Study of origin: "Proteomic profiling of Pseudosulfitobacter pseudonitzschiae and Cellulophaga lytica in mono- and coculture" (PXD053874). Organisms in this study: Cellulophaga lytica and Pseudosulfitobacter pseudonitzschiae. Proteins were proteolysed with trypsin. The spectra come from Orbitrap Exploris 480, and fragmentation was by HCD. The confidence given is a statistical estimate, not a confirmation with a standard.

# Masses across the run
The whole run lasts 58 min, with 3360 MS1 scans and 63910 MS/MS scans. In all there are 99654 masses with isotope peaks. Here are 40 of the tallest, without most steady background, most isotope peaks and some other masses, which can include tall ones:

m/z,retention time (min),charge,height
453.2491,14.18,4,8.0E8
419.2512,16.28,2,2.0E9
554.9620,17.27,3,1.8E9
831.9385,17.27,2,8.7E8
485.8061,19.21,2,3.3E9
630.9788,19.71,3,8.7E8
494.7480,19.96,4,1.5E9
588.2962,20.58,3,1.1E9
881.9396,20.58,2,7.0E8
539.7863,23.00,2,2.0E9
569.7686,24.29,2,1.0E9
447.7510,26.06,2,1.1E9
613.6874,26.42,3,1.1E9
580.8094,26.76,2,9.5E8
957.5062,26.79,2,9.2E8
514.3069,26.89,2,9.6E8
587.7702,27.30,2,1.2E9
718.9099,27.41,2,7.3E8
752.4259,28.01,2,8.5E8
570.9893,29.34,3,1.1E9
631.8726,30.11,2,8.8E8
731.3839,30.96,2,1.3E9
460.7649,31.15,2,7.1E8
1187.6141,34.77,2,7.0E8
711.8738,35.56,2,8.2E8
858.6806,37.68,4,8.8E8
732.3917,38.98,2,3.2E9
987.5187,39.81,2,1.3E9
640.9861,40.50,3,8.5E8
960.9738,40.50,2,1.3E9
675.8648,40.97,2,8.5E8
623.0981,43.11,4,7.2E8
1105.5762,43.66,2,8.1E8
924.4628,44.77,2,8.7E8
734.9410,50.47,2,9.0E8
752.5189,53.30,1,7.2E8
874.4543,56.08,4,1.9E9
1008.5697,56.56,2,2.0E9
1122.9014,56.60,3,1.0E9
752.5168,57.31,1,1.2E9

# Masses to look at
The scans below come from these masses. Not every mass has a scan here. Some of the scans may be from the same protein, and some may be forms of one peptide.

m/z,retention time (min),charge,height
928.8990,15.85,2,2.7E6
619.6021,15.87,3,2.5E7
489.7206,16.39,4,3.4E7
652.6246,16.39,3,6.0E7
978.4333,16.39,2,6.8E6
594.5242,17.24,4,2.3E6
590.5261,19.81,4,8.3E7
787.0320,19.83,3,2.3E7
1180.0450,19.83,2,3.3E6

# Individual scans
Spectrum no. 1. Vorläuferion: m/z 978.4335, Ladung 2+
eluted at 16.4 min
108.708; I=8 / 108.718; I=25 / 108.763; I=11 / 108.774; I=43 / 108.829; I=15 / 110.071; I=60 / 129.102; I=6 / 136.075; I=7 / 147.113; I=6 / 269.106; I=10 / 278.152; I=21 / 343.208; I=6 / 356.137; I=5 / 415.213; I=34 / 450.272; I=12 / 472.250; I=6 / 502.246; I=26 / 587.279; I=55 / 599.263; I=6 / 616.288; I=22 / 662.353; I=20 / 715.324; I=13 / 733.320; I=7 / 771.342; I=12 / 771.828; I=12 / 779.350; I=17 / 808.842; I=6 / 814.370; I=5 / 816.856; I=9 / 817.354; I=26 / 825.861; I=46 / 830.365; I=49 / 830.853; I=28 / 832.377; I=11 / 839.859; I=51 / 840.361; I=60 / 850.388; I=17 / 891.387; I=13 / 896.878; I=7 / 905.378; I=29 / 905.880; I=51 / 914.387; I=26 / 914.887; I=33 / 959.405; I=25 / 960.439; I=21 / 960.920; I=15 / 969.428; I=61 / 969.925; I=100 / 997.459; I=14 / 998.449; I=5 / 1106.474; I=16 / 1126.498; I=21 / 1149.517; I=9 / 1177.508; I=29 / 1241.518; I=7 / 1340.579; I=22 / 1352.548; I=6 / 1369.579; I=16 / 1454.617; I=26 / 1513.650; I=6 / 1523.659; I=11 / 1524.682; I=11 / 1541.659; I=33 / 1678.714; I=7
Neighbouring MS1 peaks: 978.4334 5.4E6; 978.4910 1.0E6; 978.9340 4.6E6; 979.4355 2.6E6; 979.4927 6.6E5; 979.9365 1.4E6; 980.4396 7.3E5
Putative IDs:
1) VSREDQDEFAYNSHMK	0.99
Marked peaks: {"969.925": "parent-NH3^2", "969.428": "parent-H2O^2", "110.071": "imm. H", "840.361": "b14^2+i", "587.279": "b5", "905.880": "b15^2+i", "839.859": "b14^2", "830.365": "b7", "415.213": "y3", "1541.659": "b13", "1177.508": "b10", "905.378": "b15^2", "830.853": "b14-H2O^2", "1454.617": "b12", "502.246": "y4", "959.405": "b8", "1340.579": "b11", "616.288": "y5", "1126.498": "y9", "278.152": "y2", "850.388": "y7", "779.350": "y6", "1369.579": "y11", "1106.474": "b9", "997.459": "y8", "832.377": "y7-H2O", "1523.659": "b13-H2O", "269.106": "int. HM", "1149.517": "a10", "136.075": "imm. Y", "896.878": "b15-NH3^2", "1241.518": "y10", "1678.714": "b14", "343.208": "b3", "129.102": "y1-H2O", "147.113": "y1", "1352.548": "y11-NH3", "472.250": "b4", "1513.650": "a13", "599.263": "y5-NH3", "356.137": "int. SHM"}

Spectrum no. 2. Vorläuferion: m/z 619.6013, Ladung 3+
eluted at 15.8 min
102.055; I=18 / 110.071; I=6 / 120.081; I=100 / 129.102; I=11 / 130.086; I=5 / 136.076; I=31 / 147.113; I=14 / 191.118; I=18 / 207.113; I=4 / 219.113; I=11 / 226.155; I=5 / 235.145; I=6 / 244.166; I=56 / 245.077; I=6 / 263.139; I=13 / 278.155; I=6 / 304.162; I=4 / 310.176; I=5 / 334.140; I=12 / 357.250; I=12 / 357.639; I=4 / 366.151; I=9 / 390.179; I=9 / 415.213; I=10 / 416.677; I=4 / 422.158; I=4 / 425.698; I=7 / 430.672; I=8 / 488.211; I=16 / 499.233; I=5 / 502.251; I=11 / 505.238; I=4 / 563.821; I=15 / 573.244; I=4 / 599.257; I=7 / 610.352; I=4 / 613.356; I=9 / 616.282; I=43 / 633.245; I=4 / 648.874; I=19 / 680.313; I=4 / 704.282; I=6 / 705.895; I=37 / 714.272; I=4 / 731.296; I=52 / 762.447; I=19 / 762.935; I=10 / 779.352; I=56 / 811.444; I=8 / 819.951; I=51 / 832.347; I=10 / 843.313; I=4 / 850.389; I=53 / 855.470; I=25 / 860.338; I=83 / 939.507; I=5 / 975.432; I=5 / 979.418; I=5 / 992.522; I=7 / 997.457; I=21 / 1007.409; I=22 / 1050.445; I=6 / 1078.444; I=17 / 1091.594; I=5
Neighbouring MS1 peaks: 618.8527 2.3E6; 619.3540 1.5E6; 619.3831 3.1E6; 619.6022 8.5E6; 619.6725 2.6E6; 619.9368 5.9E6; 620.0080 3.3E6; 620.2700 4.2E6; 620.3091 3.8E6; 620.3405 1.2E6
Compared with scan 1, this peptide measures about 99.07 Da lighter. Recurring here: scan 1's y1, y2, y3, y5, y6, y7 and y8. Moved by the same mass: scan 1's b5 to 488.211 (b4 here), b7 to 731.296 (b6 here), b8 to 860.338 (b7 here), b9 to 1007.409 (b8 here), b10 to 1078.444 (b9 here).
Putative IDs:
1) SREDQDEFAYNSHMK	0.99
Marked peaks: {"120.081": "imm. F", "860.338": "b7", "779.352": "y6", "850.389": "y7", "731.296": "b6", "616.282": "y5", "136.076": "imm. Y", "1007.409": "b8", "997.457": "y8", "102.055": "imm. E", "191.118": "int. FA-CO", "1078.444": "b9", "488.211": "b4", "147.113": "y1", "129.102": "y1-H2O", "219.113": "int. FA", "832.347": "a7", "415.213": "y3", "390.179": "y6^2", "366.151": "b6^2", "430.672": "b7^2", "425.698": "y7^2", "599.257": "y5-NH3", "110.071": "imm. H", "278.155": "y2", "245.077": "int. ED", "1050.445": "a9", "130.086": "y1-NH3", "499.233": "y8^2", "979.418": "a8", "714.272": "b6-NH3", "357.639": "b6-NH3^2", "422.158": "b7-NH3^2", "843.313": "b7-NH3"}

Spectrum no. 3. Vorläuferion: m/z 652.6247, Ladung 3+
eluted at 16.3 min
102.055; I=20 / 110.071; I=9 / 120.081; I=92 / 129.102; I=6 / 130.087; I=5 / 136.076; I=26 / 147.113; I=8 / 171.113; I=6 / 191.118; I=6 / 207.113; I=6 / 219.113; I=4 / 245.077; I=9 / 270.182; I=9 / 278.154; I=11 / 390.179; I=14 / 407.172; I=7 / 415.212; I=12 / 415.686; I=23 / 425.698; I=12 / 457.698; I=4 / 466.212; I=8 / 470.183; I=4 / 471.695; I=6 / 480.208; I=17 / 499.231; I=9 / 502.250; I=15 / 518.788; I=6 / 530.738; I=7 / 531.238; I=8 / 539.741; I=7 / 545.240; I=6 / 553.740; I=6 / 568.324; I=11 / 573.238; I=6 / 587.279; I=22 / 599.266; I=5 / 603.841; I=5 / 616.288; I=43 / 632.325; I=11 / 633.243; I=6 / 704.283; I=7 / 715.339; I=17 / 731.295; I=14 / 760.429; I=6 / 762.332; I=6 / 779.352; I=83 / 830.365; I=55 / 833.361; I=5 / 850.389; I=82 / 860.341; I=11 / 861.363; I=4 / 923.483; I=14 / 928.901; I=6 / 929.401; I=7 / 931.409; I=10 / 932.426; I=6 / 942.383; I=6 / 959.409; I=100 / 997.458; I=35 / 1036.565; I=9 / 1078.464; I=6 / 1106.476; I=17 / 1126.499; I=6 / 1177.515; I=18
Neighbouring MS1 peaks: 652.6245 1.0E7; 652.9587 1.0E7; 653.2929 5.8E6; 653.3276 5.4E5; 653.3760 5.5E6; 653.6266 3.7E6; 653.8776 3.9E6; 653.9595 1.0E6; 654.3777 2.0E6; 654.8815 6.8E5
Same neutral mass as scan 1, at another charge and at about the same time. Recurring here: that scan's y2, y3, y4, y5, y6, y7, y8 and y9.
Putative IDs:
1) VSREDQDEFAYNSHMK	0.99
Marked peaks: {"959.409": "b8", "120.081": "imm. F", "779.352": "y6", "850.389": "y7", "830.365": "b7", "616.288": "y5", "997.458": "y8", "136.076": "imm. Y", "415.686": "b7^2", "587.279": "b5", "102.055": "imm. E", "1177.515": "b10", "715.339": "b6", "1106.476": "b9", "480.208": "b8^2", "502.250": "y4", "390.179": "y6^2", "425.698": "y7^2", "415.212": "y3", "278.154": "y2", "931.409": "a8", "245.077": "int. ED", "499.231": "y8^2", "110.071": "imm. H", "147.113": "y1", "929.401": "y15^2+i", "407.172": "b7-NH3^2", "471.695": "b8-NH3^2", "129.102": "y1-H2O", "928.901": "y15^2", "553.740": "b9^2", "762.332": "y6-NH3", "1126.499": "y9", "942.383": "b8-NH3", "191.118": "int. FA-CO", "833.361": "y7-NH3", "130.087": "y1-NH3", "599.266": "y5-NH3", "470.183": "int. NSHM", "219.113": "int. FA"}
Probably mixed in: VAVLYKPTEASK [z=2] - b2 171.113, b3 270.182, y6 632.325, y8 923.483, y9 1036.565

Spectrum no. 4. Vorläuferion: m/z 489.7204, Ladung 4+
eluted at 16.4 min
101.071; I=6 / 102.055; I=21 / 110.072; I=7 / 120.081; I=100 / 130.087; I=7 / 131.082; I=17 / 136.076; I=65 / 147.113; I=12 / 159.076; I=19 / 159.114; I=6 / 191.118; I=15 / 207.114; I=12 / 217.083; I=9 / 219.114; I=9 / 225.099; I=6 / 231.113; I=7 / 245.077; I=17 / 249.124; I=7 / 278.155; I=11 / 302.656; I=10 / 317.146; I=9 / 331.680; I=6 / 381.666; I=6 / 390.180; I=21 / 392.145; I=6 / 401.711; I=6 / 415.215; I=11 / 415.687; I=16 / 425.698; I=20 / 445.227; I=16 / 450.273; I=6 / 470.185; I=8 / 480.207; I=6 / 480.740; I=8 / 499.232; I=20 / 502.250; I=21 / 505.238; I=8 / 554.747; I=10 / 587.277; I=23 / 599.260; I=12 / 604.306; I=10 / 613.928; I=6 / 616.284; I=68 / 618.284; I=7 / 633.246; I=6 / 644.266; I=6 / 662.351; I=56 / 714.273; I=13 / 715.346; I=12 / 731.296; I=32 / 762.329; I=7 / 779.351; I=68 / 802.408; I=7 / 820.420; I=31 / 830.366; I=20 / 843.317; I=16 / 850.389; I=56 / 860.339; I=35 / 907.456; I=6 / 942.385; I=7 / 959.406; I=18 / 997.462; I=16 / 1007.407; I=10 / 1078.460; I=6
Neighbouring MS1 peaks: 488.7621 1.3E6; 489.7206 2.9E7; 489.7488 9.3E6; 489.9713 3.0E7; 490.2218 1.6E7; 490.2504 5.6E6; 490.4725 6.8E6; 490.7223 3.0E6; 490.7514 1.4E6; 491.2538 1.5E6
Same neutral mass as scan 1, at another charge and at about the same time. Shared peaks include that scan's y1, y2, y3, y4, y5, y6, y7 and y8.
Putative IDs:
1) VSREDQDEFAYNSHMK	0.99
Marked peaks: {"120.081": "imm. F", "779.351": "y6", "616.284": "y5", "136.076": "imm. Y", "850.389": "y7", "587.277": "b5", "502.250": "y4", "102.055": "imm. E", "390.180": "y6^2", "499.232": "y8^2", "830.366": "b7", "425.698": "y7^2", "959.406": "b8", "245.077": "int. ED", "997.462": "y8", "415.687": "b7^2", "191.118": "int. FA-CO", "715.346": "b6", "599.260": "y5-NH3", "147.113": "y1", "278.155": "y2", "415.215": "y3", "554.747": "y9-H2O^2", "219.114": "int. FA", "217.083": "int. ED-CO", "470.185": "int. NSHM", "762.329": "y6-NH3", "130.087": "y1-NH3", "110.072": "imm. H", "942.385": "b8-NH3", "101.071": "imm. Q", "159.114": "a2", "381.666": "y6-NH3^2", "225.099": "int. SH", "392.145": "int. DEF", "480.207": "b8^2"}
Probably mixed in: ASGTPDGFVK [z=2] - b2 159.076, b4 317.146, y4 450.273, y6 662.351, y8 820.420, y9 907.456

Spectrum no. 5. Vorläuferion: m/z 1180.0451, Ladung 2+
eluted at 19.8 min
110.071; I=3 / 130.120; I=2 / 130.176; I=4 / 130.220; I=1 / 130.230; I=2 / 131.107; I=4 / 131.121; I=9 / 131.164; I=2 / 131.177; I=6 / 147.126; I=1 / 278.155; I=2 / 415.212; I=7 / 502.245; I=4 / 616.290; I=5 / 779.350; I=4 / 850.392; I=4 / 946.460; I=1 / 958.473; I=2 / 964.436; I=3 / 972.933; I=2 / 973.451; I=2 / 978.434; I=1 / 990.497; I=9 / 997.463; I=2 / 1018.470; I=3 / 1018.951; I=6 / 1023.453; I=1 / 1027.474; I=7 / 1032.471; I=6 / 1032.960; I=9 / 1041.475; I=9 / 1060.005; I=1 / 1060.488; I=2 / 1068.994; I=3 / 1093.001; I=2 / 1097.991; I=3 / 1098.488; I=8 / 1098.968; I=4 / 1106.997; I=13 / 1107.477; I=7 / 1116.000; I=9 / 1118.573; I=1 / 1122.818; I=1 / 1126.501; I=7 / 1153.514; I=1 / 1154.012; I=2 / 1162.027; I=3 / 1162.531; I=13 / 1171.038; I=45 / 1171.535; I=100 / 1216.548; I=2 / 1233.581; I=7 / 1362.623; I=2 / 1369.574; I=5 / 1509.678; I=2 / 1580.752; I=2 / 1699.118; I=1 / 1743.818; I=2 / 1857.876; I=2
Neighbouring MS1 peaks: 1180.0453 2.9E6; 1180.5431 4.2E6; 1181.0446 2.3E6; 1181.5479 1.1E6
Compared with scan 4, this peptide measures about 403.22 Da heavier. The peaks in common include that scan's y2, y3, y4, y5, y6, y7 and y8. Moved by the same mass: scan 4's b5 to 990.497 (b8 here), b6 to 1118.573 (b9 here), b7 to 1233.581 (b10 here), b8 to 1362.623 (b11 here).
Putative IDs:
1) QFKVSREDQDEFAYNSHMK	0.99
Marked peaks: {"1171.535": "parent-NH3^2", "1171.038": "parent-H2O^2", "1106.997": "b18^2", "1032.960": "b17-NH3^2", "1041.475": "b17^2", "1116.000": "y18^2", "990.497": "b8", "1098.488": "b18-NH3^2", "1126.501": "y9", "415.212": "y3", "1233.581": "b10", "1032.471": "b17-H2O^2", "616.290": "y5", "1369.574": "y11", "502.245": "y4", "850.392": "y7", "779.350": "y6", "1097.991": "b18-H2O^2", "110.071": "imm. H", "964.436": "b16-NH3^2", "1362.623": "b11", "997.463": "y8", "1580.752": "b13", "1509.678": "b12", "1743.818": "b14", "278.155": "y2", "972.933": "b16^2", "1857.876": "b15", "1216.548": "b10-NH3", "1118.573": "b9", "978.434": "y16^2"}

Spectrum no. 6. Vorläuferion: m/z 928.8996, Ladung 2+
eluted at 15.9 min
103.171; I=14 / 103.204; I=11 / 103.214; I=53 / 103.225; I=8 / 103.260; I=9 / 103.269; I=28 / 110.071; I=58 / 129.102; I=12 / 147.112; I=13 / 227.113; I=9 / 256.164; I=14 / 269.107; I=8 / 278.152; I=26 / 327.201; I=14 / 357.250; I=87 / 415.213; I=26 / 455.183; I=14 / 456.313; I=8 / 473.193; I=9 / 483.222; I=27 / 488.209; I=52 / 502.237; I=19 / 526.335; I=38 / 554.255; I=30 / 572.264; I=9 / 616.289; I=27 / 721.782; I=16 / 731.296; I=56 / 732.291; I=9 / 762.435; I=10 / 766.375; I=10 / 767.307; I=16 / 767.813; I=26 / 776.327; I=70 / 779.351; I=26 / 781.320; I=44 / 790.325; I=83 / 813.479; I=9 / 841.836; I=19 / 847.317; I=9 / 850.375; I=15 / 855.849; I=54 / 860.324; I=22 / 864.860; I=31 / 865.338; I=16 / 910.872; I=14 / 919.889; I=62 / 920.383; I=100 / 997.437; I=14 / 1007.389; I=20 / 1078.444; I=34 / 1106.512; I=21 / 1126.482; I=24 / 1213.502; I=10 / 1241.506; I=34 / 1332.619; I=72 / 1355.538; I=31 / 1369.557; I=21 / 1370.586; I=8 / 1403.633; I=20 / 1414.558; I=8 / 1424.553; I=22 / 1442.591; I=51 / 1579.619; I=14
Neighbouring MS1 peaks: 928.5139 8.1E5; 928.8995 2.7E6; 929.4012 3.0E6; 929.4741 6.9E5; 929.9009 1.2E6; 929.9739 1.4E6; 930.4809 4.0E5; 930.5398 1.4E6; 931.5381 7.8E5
The same neutral mass as scan 2, at another charge and at about the same time. The peaks in common include that scan's b9, y1, y2, y3, y5, y6, y7 and y8.
Putative IDs:
1) SREDQDEFAYNSHMK	0.99
Marked peaks: {"920.383": "parent-NH3^2", "790.325": "b13^2", "919.889": "parent-H2O^2", "110.071": "imm. H", "731.296": "b6", "855.849": "b14^2", "488.209": "b4", "1442.591": "b12", "781.320": "b13-H2O^2", "1241.506": "b10", "1078.444": "b9", "1355.538": "b11", "616.289": "y5", "415.213": "y3", "779.351": "y6", "278.152": "y2", "1126.482": "y9", "860.324": "b7", "1424.553": "b12-H2O", "1369.557": "y11", "1007.389": "b8", "502.237": "y4", "721.782": "b12^2", "850.375": "y7", "997.437": "y8", "1579.619": "b13", "147.112": "y1", "129.102": "y1-H2O", "1213.502": "a10", "227.113": "b2-NH3", "847.317": "b14-NH3^2", "269.107": "int. HM"}

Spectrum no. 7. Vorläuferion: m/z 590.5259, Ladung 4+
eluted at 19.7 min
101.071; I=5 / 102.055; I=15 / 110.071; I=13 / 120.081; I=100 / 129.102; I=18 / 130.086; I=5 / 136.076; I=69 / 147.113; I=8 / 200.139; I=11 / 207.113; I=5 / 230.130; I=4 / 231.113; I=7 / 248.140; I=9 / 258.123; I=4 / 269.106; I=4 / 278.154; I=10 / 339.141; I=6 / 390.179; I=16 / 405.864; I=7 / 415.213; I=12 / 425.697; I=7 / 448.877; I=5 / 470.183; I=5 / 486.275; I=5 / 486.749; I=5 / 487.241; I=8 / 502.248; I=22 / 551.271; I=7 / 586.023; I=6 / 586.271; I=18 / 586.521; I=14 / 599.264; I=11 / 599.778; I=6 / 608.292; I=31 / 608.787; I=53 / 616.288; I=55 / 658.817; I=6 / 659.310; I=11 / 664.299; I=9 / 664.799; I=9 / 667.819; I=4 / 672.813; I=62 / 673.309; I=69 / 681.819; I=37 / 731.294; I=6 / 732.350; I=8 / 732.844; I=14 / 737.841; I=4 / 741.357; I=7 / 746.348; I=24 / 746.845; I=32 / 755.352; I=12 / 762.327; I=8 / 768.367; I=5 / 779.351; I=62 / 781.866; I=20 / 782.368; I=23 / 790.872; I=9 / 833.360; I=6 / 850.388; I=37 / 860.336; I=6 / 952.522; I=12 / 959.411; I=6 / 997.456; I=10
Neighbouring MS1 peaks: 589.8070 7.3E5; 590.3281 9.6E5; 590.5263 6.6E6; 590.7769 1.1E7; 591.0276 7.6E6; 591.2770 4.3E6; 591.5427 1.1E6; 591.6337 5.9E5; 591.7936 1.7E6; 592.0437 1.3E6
Same neutral mass as scan 5, at another charge and at about the same time. The peaks in common include that scan's y2, y3, y4, y5, y6, y7 and y8.
Putative IDs:
1) QFKVSREDQDEFAYNSHMK	0.90
Marked peaks: {"120.081": "imm. F", "673.309": "b11-NH3^2", "136.076": "imm. Y", "672.813": "b11-H2O^2", "779.351": "y6", "616.288": "y5", "608.787": "b10-NH3^2", "681.819": "b11^2", "850.388": "y7", "746.845": "b12-NH3^2", "608.292": "b10-H2O^2", "746.348": "b12-H2O^2", "782.368": "b13-H2O^2+i", "502.248": "y4", "781.866": "b13-H2O^2", "586.271": "parent-NH3^4", "129.102": "y1-H2O", "390.179": "y6^2", "102.055": "imm. E", "586.521": "parent-NH3^4+i", "110.071": "imm. H", "755.352": "b12^2", "415.213": "y3", "599.264": "y5-NH3", "278.154": "y2", "997.456": "y8", "248.140": "a2", "790.872": "b13^2", "762.327": "y6-NH3", "147.113": "y1", "487.241": "b8-NH3^2", "425.697": "y7^2", "551.271": "b9-NH3^2", "339.141": "int. NSH", "586.023": "parent-H2O^4", "833.360": "y7-NH3", "486.749": "b8-H2O^2", "470.183": "int. NSHM", "101.071": "a1", "486.275": "b4-NH3", "130.086": "y1-NH3", "258.123": "b2-H2O", "269.106": "int. HM"}

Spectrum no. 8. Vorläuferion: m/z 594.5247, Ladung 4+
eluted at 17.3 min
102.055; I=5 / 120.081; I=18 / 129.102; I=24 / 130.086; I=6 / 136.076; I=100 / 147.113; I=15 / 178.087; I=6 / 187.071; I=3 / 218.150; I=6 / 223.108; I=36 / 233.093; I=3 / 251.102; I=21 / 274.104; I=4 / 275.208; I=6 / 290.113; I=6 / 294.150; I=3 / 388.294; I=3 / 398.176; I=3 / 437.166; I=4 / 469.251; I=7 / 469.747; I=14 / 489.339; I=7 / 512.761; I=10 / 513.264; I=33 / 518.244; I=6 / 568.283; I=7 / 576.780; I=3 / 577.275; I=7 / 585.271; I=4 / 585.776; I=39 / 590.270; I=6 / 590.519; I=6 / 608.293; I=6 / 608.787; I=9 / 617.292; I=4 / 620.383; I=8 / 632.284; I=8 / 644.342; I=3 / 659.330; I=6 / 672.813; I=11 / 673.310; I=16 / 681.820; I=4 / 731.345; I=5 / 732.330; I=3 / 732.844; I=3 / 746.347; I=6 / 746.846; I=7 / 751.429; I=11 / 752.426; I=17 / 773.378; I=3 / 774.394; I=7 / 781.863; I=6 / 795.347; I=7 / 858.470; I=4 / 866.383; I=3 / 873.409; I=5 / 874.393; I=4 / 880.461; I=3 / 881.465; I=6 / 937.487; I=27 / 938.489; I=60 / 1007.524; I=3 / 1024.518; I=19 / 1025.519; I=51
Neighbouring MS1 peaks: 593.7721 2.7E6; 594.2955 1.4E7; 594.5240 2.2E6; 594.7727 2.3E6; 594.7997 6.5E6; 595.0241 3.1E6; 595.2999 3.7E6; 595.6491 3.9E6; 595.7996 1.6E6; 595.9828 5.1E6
Against scan 5, this peptide measures about 15.99 Da heavier. Moved by the same mass: scan 5's y2 to 294.150, y4 to 518.244, y5 to 632.284, y6 to 795.347, y7 to 866.383.
Putative IDs:
1) QFKVSREDQDEFAYNSHM(+15.99)K	0.90
Marked peaks: {"136.076": "imm. Y", "129.102": "y1-H2O", "120.081": "imm. F", "673.310": "b11-NH3^2", "147.113": "y1", "672.813": "b11-H2O^2", "608.787": "b10-NH3^2", "632.284": "y5", "746.846": "b12-NH3^2", "795.347": "y6", "568.283": "y5-CH4SO", "746.347": "b12-H2O^2", "590.270": "parent-NH3^4", "590.519": "parent-NH3^4+i", "608.293": "b10-H2O^2", "130.086": "y1-NH3", "518.244": "y4", "781.863": "b13-H2O^2", "102.055": "imm. E", "731.345": "y6-CH4SO", "681.820": "b11^2", "617.292": "b10^2", "398.176": "y6^2", "294.150": "y2", "866.383": "y7"}
Probably mixed in: YSGEMMTLKK [z=2] - b2 251.102, y2 275.208, y3 388.294, b4 437.166, y4 489.339, y5 620.383, y7 880.461, y8 937.487, y9 1024.518

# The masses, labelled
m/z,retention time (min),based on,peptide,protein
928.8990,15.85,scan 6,SREDQDEFAYNSHMK,Acetyl-CoA acetyltransferase (F0RIL7)
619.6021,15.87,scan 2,SREDQDEFAYNSHMK,Acetyl-CoA acetyltransferase (F0RIL7)
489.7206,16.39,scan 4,VSREDQDEFAYNSHMK,Acetyl-CoA acetyltransferase (F0RIL7)
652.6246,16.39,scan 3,VSREDQDEFAYNSHMK,Acetyl-CoA acetyltransferase (F0RIL7)
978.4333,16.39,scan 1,VSREDQDEFAYNSHMK,Acetyl-CoA acetyltransferase (F0RIL7)
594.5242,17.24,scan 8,QFKVSREDQDEFAYNSHM(+15.99)K,Acetyl-CoA acetyltransferase (F0RIL7)
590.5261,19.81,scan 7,QFKVSREDQDEFAYNSHMK,Acetyl-CoA acetyltransferase (F0RIL7)
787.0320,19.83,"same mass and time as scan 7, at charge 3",QFKVSREDQDEFAYNSHMK,Acetyl-CoA acetyltransferase (F0RIL7)
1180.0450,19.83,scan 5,QFKVSREDQDEFAYNSHMK,Acetyl-CoA acetyltransferase (F0RIL7)

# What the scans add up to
- Scans 1, 2, 3, 4, 5, 6, 7 and 8: 3 peptides of Acetyl-CoA acetyltransferase (Celly_2544, F0RIL7). These scans cover residues 159-177 of its 396 residues.